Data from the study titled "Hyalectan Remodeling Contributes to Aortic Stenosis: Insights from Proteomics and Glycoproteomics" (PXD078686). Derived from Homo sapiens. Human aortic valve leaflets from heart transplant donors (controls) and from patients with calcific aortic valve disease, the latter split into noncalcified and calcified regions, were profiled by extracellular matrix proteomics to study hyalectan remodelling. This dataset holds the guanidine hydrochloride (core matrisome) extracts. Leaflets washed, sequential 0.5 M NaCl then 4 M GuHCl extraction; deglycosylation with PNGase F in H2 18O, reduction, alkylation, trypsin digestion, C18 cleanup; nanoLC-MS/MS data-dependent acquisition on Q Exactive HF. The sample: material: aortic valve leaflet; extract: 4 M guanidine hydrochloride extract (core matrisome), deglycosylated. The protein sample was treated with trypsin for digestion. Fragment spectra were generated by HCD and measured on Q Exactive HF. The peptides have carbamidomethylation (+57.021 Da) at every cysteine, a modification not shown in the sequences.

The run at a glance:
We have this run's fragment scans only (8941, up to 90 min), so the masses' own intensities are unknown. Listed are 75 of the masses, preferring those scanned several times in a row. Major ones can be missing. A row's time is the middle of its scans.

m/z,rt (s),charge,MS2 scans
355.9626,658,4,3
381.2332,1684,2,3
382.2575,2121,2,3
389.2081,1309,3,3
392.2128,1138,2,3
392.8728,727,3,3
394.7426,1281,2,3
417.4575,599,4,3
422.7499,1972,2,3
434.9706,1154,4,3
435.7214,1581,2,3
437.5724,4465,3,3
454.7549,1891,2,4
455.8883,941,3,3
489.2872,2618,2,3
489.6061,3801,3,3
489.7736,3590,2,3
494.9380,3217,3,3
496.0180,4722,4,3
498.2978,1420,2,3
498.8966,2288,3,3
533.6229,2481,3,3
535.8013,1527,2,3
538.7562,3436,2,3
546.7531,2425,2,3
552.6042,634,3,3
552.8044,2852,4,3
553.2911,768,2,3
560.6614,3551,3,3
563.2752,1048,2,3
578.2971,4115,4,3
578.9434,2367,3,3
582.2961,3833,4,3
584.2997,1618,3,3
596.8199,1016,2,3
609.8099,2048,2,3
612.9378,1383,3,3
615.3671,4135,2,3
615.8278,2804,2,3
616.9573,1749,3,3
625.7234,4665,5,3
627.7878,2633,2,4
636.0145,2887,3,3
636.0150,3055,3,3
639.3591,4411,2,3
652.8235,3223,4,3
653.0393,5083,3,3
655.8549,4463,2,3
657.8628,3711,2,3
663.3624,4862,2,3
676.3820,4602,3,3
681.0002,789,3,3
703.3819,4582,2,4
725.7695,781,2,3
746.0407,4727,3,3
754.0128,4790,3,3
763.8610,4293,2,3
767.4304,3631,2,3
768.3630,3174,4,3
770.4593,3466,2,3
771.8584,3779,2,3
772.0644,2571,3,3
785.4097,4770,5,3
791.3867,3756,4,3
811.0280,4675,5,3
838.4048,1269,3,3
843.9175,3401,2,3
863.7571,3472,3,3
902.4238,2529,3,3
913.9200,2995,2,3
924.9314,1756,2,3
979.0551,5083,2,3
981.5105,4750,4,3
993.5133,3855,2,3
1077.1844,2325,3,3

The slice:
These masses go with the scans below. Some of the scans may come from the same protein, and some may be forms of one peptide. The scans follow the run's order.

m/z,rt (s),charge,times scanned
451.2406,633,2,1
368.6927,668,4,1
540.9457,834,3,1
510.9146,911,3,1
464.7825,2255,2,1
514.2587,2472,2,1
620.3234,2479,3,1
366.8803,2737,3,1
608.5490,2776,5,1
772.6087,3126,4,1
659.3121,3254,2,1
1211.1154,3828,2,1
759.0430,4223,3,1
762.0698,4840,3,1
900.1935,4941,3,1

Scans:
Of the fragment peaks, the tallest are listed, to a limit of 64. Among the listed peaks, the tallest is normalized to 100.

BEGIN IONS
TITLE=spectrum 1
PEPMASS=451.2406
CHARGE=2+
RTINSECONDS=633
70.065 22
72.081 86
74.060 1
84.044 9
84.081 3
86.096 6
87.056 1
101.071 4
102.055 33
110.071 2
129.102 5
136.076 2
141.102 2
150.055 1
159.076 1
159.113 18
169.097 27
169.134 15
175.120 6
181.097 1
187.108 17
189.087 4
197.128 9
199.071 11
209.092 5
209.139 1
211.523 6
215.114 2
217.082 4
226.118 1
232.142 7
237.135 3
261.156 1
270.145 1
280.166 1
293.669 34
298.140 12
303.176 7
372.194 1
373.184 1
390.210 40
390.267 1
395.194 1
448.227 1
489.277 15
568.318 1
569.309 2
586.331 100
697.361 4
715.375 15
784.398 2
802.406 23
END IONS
Fragment matches:
- 175.120: y1
- 232.142: y2
- 303.176: y3
- 390.210: y4
- 489.277: y5
- 586.331: y6
- 293.669: y6++
- 715.375: y7
- 802.406: y8
- 187.108: b2
- 215.114: y2-NH3
- 373.184: y4-NH3
- 568.318: y6-H2O
- 569.309: y6-NH3
- 697.361: y7-H2O
- 784.398: y8-H2O
- 169.097: b2-H2O
- 298.140: b3-H2O
- 395.194: b4-H2O
- 159.113: a2
- 159.076: SA internal
- 169.134: PV-CO internal
- 189.087: SE-CO internal
- 197.128: PV internal
- 199.071: SE-H2O internal
- 217.082: SE internal
- 70.065: P immonium
- 72.081: V immonium
- 84.044: E-H2O immonium
- 102.055: E immonium
Peptide call: VSEPVSAGR 99%
Source protein: Target of Nesh-SH3 (ABI3BP, Q7Z7G0)

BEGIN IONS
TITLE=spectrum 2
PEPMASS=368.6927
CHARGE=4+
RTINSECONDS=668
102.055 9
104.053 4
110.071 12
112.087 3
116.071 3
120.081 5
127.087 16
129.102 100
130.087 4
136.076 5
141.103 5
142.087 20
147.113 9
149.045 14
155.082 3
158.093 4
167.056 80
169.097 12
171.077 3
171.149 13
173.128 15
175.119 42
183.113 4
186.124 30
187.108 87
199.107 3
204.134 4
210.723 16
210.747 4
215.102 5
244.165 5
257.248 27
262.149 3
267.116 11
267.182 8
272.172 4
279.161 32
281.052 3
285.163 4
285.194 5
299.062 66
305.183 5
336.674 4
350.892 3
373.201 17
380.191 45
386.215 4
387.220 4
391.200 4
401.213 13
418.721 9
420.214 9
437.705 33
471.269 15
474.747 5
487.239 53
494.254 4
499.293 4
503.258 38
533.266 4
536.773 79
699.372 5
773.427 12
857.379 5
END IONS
Fragment matches:
- 175.119: y1
- 401.213: y3
- 279.161: y4++
- 336.674: y5++
- 380.191: y6++
- 437.705: y7++
- 487.239: y8++
- 536.773: y9++
- 215.102: b2
- 158.093: y1-NH3
- 857.379: y7-NH3
- 187.108: a2
- 285.194: VGK internal
- 102.055: E immonium
- 112.087: R-NH3 immonium
Peptide call: DVGKVVDSDRPER 99%
Source protein: Cadherin-13 (CDH13, P55290)

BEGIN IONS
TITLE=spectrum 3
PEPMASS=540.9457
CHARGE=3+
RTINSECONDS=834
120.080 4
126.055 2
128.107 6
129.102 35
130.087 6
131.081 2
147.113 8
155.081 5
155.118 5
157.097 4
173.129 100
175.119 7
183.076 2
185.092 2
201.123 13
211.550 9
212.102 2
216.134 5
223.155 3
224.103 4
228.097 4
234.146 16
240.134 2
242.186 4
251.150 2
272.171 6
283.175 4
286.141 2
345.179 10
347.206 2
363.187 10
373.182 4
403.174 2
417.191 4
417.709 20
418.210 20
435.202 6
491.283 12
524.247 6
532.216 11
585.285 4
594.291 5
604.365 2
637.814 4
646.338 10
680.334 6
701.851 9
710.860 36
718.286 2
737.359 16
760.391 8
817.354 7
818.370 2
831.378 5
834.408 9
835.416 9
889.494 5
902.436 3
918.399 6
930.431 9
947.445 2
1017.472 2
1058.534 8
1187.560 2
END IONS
Fragment matches:
- 147.113: y1
- 234.146: y2
- 363.187: y3
- 491.283: y4
- 604.365: y5
- 889.494: y8
- 646.338: y11++
- 710.860: y12++
- 760.391: y13++
- 201.123: b2
- 918.399: b8
- 1017.472: b9
- 129.102: y1-H2O
- 130.087: y1-NH3
- 216.134: y2-H2O
- 345.179: y3-H2O
- 701.851: y12-H2O++
- 173.129: a2
- 242.186: IK internal
- 286.141: GEV internal
- 403.174: MRD internal
- 417.191: EMR internal
- 532.216: EMRD internal
Peptide call: TVEMRDGEVIKESK 99%
Source protein: Glial fibrillary acidic protein (GFAP, P14136)

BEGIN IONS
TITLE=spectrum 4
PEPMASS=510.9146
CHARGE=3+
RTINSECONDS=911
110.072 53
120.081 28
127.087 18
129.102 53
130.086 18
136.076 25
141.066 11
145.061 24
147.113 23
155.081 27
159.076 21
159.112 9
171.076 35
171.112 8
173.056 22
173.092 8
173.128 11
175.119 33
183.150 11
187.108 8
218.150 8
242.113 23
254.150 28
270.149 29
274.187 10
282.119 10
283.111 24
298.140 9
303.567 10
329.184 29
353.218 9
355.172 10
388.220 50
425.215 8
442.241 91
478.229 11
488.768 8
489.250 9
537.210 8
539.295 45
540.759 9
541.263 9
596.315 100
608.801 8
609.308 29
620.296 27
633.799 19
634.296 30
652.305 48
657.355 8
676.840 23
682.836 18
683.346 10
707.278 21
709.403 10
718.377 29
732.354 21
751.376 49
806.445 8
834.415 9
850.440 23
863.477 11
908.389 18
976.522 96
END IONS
Fragment matches: none
Peptide call: unidentified

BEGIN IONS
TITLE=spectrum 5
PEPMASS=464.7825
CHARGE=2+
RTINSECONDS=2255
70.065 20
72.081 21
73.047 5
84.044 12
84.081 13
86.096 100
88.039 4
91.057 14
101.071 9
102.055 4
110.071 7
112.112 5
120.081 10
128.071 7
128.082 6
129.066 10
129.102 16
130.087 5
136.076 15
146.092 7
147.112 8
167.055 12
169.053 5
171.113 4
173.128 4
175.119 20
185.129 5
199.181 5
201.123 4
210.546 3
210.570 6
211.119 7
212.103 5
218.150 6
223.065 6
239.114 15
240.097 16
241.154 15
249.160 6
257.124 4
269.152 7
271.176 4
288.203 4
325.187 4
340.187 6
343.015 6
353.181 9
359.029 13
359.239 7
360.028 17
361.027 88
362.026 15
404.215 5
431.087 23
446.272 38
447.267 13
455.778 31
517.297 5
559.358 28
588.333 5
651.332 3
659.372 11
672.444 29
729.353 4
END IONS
Fragment matches:
- 175.119: y1
- 288.203: y2
- 359.239: y3
- 446.272: y4
- 559.358: y5
- 672.444: y6
- 257.124: b2
- 271.176: y2-NH3
- 239.114: b2-H2O
- 240.097: b2-NH3
- 353.181: b3-NH3
- 101.071: a1
- 455.778: precursor-H2O++
- 84.044: Q-NH3 immonium
- 86.096: L/I immonium
Peptide call: QQLLSAIR 99%
Source protein: Fibulin-7 (FBLN7, Q53RD9)

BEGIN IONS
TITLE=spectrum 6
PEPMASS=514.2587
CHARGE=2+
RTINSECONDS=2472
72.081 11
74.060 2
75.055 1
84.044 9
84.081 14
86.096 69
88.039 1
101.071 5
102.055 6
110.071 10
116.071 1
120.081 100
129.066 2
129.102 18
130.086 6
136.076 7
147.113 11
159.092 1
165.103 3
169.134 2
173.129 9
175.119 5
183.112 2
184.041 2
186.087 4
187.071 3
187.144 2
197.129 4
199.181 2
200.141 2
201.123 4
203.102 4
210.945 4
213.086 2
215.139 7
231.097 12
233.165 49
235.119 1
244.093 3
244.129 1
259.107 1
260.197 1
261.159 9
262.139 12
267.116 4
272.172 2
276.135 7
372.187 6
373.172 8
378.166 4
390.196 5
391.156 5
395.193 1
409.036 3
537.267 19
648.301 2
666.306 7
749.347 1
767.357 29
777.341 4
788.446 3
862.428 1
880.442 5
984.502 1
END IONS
Fragment matches:
- 147.113: y1
- 262.139: y2
- 390.196: y3
- 537.267: y4
- 666.306: y5
- 767.357: y6
- 880.442: y7
- 261.159: b2
- 129.102: y1-H2O
- 130.086: y1-NH3
- 244.129: y2-H2O
- 372.187: y3-H2O
- 373.172: y3-NH3
- 648.301: y5-H2O
- 862.428: y7-H2O
- 749.347: b6-NH3
- 233.165: a2
- 187.144: LT-CO internal
- 197.129: LT-H2O internal
- 203.102: TE-CO internal
- 213.086: TE-H2O internal
- 215.139: LT internal
- 231.097: TE internal
- 244.093: QD internal
- 276.135: FQ internal
- 378.166: TEF internal
- 74.060: T immonium
- 84.044: E-H2O immonium
- 84.081: K-NH3 immonium
- 86.096: L/I immonium
- 88.039: D immonium
- 101.071: Q immonium
- 102.055: E immonium
- 120.081: F immonium
Peptide call: FLTEFQDK 99%
Source protein: Serine protease HTRA3 (HTRA3, P83110)

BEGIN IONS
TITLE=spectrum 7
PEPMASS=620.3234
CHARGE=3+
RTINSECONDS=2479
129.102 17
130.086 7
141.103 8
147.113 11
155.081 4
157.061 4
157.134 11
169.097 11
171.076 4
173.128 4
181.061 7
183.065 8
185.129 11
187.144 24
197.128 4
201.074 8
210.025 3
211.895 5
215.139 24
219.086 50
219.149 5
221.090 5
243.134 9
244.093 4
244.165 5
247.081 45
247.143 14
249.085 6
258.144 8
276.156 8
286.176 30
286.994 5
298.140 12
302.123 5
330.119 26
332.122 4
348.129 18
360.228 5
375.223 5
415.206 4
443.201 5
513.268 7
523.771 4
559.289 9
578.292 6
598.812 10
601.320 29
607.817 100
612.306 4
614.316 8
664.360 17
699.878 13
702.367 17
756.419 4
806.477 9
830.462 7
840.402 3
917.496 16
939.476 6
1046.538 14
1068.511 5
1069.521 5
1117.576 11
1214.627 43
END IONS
Fragment matches:
- 147.113: y1
- 276.156: y2
- 375.223: y3
- 601.320: y5
- 702.367: y6
- 830.462: y7
- 917.496: y8
- 1046.538: y9
- 523.771: y9++
- 1117.576: y10
- 559.289: y10++
- 1214.627: y11
- 607.817: y11++
- 664.360: y12++
- 699.878: y13++
- 756.419: y14++
- 129.102: y1-H2O
- 130.086: y1-NH3
- 258.144: y2-H2O
- 598.812: y11-H2O++
- 141.103: PA-CO internal
- 157.134: LA-CO internal
- 169.097: PA internal
- 185.129: LA internal
- 187.144: TL-CO internal
- 197.128: TL-H2O internal
- 215.139: TL internal
- 286.176: TLA internal
- 298.140: PAE internal
- 513.268: PAESK internal
- 614.316: PAESKT internal
Peptide call: N(deam)ETLALPAESKTPEVEK via the M+2 peak 45% / NETLALPAESKTPEVEK via the M+3 peak 40%
Source protein: Target of Nesh-SH3 (ABI3BP, Q7Z7G0)

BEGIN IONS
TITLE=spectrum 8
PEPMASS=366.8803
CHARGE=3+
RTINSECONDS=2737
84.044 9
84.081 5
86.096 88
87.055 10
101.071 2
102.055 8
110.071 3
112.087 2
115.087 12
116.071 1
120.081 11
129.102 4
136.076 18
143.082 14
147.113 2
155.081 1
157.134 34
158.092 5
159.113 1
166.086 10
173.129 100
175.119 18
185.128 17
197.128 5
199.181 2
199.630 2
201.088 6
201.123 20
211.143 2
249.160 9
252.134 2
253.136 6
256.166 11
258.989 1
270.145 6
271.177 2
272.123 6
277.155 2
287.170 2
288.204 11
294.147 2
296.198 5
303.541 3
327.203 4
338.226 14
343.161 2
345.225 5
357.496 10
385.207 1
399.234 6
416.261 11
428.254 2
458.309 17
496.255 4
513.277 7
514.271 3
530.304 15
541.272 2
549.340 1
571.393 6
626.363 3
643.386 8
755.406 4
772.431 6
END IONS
Fragment matches:
- 175.119: y1
- 288.204: y2
- 416.261: y3
- 530.304: y4
- 643.386: y5
- 772.431: y6
- 185.128: b2
- 256.166: b3
- 327.203: b4
- 158.092: y1-NH3
- 271.177: y2-NH3
- 399.234: y3-NH3
- 513.277: y4-NH3
- 626.363: y5-NH3
- 755.406: y6-NH3
- 157.134: a2
- 115.087: AA-CO internal
- 143.082: AA internal
- 201.088: AE internal
- 272.123: AAE internal
- 385.207: LAAE internal
- 84.044: E-H2O immonium
- 86.096: L/I immonium
- 87.055: N immonium
- 101.071: Q immonium
- 102.055: E immonium
- 112.087: R-NH3 immonium
Peptide call: ALAAELNQLR 99%
Source protein: Glial fibrillary acidic protein (GFAP, P14136)

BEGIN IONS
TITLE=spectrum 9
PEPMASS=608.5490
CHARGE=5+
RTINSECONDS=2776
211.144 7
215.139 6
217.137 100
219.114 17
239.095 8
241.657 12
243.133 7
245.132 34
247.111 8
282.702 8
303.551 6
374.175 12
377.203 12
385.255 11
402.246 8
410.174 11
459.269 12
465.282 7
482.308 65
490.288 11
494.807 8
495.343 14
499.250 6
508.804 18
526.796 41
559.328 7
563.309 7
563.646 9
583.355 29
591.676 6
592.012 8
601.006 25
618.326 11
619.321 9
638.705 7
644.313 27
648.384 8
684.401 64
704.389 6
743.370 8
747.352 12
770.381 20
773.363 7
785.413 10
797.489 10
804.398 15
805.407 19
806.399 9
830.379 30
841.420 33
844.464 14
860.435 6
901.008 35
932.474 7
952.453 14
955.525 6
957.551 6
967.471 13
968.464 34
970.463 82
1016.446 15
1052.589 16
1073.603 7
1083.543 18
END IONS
Fragment matches:
- 385.255: y3
- 482.308: y4
- 241.657: y4++
- 583.355: y5
- 684.401: y6
- 797.489: y7
- 563.309: y11++
- 495.343: b4
- 402.246: b7++
- 459.269: b8++
- 508.804: b9++
- 559.328: b10++
- 844.464: b17++
- 901.008: b18++
- 601.006: b18+++
- 957.551: b19++
- 638.705: b19+++
- 955.525: b29+++
- 465.282: y4-NH3
- 1052.589: y22-H2O++
- 499.250: P(ox)GSAGI internal
Peptide call: RKPLPPNNVTGKP(ox)GSAGIISSGPITTPPLR 35% / other 65%
Source protein: Target of Nesh-SH3 (ABI3BP, Q7Z7G0), if the peptide is right

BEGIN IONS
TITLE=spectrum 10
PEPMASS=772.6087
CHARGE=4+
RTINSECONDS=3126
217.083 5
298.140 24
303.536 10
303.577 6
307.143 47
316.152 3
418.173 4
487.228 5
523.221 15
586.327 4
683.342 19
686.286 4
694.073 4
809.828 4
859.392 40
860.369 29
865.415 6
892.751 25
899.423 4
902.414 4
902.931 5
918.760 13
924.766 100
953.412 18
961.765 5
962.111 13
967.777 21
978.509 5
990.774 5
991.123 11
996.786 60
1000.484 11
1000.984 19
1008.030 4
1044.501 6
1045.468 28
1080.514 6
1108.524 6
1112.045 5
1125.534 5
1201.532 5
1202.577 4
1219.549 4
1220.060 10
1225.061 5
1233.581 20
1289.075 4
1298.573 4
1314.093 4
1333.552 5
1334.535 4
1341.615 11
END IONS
Fragment matches:
- 307.143: y2
- 523.221: y4
- 686.286: y5
- 1333.552: y11
- 860.369: y14++
- 953.412: y15++
- 1045.468: y17++
- 859.392: y22+++
- 924.766: y24+++
- 967.777: y25+++
- 996.786: y26+++
- 316.152: b3
- 418.173: y3-H2O
- 298.140: b3-H2O
- 217.083: SE internal
Peptide call: VSEPVSAGRDAIWTERPFNSDSYSECK 90%
Source protein: Target of Nesh-SH3 (ABI3BP, Q7Z7G0)

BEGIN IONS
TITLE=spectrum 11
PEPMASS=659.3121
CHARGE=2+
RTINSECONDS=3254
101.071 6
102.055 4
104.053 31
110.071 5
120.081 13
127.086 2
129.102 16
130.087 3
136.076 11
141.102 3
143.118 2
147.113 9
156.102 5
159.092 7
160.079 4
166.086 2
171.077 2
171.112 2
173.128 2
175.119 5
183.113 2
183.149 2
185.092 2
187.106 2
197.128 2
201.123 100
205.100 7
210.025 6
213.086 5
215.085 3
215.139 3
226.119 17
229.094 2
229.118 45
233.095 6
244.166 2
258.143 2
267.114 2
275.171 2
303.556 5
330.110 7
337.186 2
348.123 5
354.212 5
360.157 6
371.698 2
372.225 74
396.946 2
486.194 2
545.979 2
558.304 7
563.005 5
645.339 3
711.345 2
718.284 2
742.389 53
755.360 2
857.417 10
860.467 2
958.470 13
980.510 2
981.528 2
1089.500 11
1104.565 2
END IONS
Fragment matches:
- 147.113: y1
- 275.171: y2
- 372.225: y3
- 558.304: y4
- 645.339: y5
- 742.389: y6
- 371.698: y6++
- 857.417: y7
- 958.470: y8
- 1089.500: y9
- 229.118: b2
- 360.157: b3
- 129.102: y1-H2O
- 130.087: y1-NH3
- 258.143: y2-NH3
- 354.212: y3-H2O
- 201.123: a2
- 185.092: PS internal
- 205.100: MT-CO internal
- 213.086: DP internal
- 215.085: MT-H2O internal
- 226.119: PQ internal
- 233.095: MT internal
- 330.110: MTD-H2O internal
- 348.123: MTD internal
- 101.071: Q immonium
- 104.053: M immonium
- 159.092: W immonium
Peptide call: DIMTDPSWPQK 99%
Source protein: Collagen alpha-1(XV) chain (COL15A1, P39059)

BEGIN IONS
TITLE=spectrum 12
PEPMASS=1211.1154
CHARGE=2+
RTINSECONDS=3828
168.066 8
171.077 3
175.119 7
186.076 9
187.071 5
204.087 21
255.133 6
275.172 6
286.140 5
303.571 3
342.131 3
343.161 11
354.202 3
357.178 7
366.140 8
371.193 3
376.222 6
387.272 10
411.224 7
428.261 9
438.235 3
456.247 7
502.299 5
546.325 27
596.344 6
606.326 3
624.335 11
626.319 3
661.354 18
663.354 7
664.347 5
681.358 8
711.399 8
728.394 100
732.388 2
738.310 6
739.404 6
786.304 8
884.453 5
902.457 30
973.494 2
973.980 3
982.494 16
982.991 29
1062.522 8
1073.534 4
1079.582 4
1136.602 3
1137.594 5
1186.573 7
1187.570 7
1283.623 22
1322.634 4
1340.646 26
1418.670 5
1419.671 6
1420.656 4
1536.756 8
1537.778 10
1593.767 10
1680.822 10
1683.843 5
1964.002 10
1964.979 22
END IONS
Fragment matches: none
Peptide call: no reliable match

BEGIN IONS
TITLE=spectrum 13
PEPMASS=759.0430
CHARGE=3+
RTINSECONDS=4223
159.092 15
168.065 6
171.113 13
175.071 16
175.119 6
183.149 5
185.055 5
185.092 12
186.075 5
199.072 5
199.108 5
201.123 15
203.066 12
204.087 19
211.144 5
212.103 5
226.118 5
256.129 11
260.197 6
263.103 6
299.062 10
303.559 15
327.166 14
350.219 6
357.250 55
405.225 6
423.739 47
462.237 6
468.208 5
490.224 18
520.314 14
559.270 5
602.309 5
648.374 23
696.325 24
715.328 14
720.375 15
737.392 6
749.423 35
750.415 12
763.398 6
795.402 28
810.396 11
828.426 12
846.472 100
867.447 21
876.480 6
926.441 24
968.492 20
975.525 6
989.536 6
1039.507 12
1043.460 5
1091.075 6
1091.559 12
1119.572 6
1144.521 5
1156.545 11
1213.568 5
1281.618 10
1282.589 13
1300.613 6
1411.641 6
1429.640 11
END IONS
Fragment matches:
- 260.197: y2
- 357.250: y3
- 520.314: y4
- 648.374: y6
- 749.423: y7
- 846.472: y8
- 423.739: y8++
- 975.525: y9
- 1119.572: y11
- 203.066: b2
- 559.270: b6
- 696.325: b7
- 795.402: b8
- 926.441: b9
- 1039.507: b10
- 185.055: b2-H2O
- 175.071: a2
- 171.113: PT-CO internal
- 183.149: PI-CO internal
- 199.108: PT internal
- 211.144: PI internal
- 256.129: PTG internal
- 327.166: PTGA internal
- 350.219: VIH internal
Peptide call: DSSGVIHVMLN(deam)GSEPTGAYPIK via the M+2 peak 90%
Source protein: ADP-ribosyl cyclase/cyclic ADP-ribose hydrolase 2 (BST1, Q10588)

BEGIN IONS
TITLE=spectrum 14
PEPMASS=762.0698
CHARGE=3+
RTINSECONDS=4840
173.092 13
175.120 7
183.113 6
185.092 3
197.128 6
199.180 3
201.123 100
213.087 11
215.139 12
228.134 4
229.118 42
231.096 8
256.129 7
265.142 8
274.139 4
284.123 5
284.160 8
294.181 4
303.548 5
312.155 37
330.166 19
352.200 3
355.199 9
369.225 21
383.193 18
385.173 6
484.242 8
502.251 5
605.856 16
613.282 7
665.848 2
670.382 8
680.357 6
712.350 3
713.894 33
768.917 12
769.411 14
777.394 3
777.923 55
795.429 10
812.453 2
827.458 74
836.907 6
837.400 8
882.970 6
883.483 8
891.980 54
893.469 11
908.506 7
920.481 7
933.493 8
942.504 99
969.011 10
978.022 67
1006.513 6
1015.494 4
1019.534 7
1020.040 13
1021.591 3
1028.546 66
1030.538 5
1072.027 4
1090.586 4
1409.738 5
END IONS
Fragment matches:
- 175.120: y1
- 369.225: y3
- 812.453: y6
- 605.856: y10++
- 670.382: y11++
- 713.894: y12++
- 777.923: y13++
- 827.458: y14++
- 891.980: y15++
- 942.504: y16++
- 978.022: y17++
- 1028.546: y18++
- 229.118: b2
- 330.166: b3
- 502.251: b5
- 352.200: y3-NH3
- 795.429: y6-NH3
- 908.506: y7-NH3
- 1021.591: y8-NH3
- 768.917: y13-H2O++
- 769.411: y13-NH3++
- 882.970: y15-H2O++
- 933.493: y16-H2O++
- 969.011: y17-H2O++
- 1019.534: y18-H2O++
- 1020.040: y18-NH3++
- 312.155: b3-H2O
- 383.193: b4-H2O
- 484.242: b5-H2O
- 613.282: b6-H2O
- 712.350: b7-H2O
- 201.123: a2
- 173.092: TA internal
- 197.128: LT-H2O internal
- 213.087: TE-H2O internal
- 215.139: LT internal
- 228.134: VQ internal
- 231.096: TE internal
- 256.129: TAT-H2O internal
- 274.139: TAT internal
Peptide call: DLTATEVQSETALLTWRPPR 99%
Source protein: Tenascin (TNC, P24821)

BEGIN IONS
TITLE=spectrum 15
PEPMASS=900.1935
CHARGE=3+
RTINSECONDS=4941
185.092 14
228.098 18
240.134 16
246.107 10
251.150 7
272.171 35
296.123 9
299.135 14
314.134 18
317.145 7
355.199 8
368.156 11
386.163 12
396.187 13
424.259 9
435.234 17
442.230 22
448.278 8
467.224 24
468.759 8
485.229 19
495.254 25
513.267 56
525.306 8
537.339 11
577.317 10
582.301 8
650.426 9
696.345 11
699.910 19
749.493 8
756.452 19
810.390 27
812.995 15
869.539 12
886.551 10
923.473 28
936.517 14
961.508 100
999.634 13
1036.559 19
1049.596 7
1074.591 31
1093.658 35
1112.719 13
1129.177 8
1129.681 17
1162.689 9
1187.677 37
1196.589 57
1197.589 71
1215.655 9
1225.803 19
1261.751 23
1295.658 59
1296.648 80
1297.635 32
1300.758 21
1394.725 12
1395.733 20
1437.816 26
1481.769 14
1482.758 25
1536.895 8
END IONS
Fragment matches:
- 448.278: y4
- 577.317: y5
- 185.092: b2
- 314.134: b3
- 442.230: b4
- 513.267: b5
- 936.517: b10
- 468.759: b10++
- 1049.596: b11
- 525.306: b11++
- 1162.689: b12
- 1261.751: b13
- 699.910: b14++
- 756.452: b15++
- 812.995: b16++
- 869.539: b17++
- 296.123: b3-H2O
- 495.254: b5-H2O
- 355.199: PEK internal
- 424.259: PLGGV internal
- 537.339: PLGGVI internal
Peptide call: SPEKAPLGGVILVHLIIPGLN(deam)ETTVK via the M+2 peak 85% / SPEKAPLGGVILVHLIIPGLNETTVK via the M+3 peak 5%
Source protein: Target of Nesh-SH3 (ABI3BP, Q7Z7G0)

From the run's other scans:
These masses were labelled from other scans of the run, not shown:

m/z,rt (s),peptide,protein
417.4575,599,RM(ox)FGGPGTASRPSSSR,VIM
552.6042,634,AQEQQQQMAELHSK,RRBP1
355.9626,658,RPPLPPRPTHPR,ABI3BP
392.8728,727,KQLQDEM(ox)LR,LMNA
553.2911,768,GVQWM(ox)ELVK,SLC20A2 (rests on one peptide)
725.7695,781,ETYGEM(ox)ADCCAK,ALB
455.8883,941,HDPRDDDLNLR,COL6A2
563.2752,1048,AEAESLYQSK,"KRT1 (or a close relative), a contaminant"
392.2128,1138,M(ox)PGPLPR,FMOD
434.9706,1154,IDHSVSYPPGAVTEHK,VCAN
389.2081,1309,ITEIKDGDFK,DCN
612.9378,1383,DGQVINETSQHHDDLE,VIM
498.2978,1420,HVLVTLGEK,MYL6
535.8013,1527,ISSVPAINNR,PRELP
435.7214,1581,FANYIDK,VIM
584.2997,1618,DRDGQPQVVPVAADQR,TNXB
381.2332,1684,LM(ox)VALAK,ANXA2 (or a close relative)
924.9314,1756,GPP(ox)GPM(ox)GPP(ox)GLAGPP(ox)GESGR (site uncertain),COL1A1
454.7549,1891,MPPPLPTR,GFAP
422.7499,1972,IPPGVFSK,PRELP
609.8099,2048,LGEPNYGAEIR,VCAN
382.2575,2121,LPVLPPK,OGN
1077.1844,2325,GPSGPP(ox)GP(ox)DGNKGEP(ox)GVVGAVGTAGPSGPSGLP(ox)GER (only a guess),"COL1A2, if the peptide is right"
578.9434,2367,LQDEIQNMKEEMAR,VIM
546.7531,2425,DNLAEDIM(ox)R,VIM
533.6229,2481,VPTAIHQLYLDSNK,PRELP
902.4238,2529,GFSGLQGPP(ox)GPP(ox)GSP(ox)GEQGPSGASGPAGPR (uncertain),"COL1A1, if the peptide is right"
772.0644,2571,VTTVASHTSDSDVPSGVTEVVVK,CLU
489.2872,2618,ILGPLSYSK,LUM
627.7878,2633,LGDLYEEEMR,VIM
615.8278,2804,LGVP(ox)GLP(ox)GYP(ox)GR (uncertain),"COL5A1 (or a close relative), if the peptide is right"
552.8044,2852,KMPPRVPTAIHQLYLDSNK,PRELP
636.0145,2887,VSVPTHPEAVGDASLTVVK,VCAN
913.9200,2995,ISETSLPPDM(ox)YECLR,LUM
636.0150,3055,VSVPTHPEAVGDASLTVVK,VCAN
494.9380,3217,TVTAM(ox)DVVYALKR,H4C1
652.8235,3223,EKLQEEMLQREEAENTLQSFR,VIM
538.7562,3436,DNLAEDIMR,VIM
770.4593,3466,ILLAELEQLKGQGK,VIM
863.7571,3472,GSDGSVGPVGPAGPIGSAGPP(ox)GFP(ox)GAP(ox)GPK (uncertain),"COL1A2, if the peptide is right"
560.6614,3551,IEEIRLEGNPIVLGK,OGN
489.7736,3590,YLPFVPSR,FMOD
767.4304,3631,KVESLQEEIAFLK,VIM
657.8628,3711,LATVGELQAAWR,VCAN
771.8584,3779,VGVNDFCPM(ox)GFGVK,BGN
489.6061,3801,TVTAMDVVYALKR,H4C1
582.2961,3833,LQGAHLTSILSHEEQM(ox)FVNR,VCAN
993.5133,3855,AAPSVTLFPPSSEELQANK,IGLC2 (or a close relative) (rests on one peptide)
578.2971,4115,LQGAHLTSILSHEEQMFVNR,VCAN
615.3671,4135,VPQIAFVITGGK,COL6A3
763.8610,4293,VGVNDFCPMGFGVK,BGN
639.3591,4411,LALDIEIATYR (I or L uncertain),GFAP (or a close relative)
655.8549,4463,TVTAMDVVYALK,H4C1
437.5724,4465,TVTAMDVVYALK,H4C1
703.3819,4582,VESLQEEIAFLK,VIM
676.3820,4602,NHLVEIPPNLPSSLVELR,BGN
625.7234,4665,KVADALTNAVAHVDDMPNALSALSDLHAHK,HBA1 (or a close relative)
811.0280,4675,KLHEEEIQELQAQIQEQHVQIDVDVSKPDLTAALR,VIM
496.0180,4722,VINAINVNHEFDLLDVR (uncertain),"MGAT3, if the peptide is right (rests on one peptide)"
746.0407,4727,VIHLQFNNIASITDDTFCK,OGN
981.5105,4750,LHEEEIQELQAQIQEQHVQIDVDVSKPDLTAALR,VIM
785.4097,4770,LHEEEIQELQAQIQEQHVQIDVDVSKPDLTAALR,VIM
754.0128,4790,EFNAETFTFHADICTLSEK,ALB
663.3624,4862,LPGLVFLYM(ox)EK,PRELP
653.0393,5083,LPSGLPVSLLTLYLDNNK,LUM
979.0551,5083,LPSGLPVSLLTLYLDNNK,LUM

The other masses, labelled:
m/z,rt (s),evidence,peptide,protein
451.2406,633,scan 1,VSEPVSAGR,ABI3BP
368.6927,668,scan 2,DVGKVVDSDRPER,CDH13
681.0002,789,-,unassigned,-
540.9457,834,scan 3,TVEMRDGEVIKESK,GFAP
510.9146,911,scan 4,unassigned,-
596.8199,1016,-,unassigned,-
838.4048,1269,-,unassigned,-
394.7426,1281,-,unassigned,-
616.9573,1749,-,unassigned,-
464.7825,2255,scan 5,QQLLSAIR,FBLN7
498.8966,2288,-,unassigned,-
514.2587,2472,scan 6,FLTEFQDK,HTRA3
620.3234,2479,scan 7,N(deam)ETLALPAESKTPEVEK via the M+2 peak (uncertain),ABI3BP
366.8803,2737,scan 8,ALAAELNQLR,GFAP
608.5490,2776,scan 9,RKPLPPNNVTGKP(ox)GSAGIISSGPITTPPLR (only a guess),"ABI3BP, if the peptide is right"
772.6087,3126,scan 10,VSEPVSAGRDAIWTERPFNSDSYSECK,ABI3BP
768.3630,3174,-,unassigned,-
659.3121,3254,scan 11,DIMTDPSWPQK,COL15A1
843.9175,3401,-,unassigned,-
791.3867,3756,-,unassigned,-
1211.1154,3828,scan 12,unassigned,-
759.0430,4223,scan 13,DSSGVIHVMLN(deam)GSEPTGAYPIK via the M+2 peak,BST1
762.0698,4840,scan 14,DLTATEVQSETALLTWRPPR,TNC
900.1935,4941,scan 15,SPEKAPLGGVILVHLIIPGLN(deam)ETTVK via the M+2 peak,ABI3BP

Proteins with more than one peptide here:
- Scans 1, 7, 10 and 15: 4 peptides of Target of Nesh-SH3 (ABI3BP, Q7Z7G0). These scans cover residues 261-286, 306-322 and 930-956 of its 1068 residues. Scan 9 may belong here too.
- Scans 3 and 8: 2 peptides of Glial fibrillary acidic protein (GFAP, P14136). These scans cover residues 96-105 and 412-425 of its 432 residues.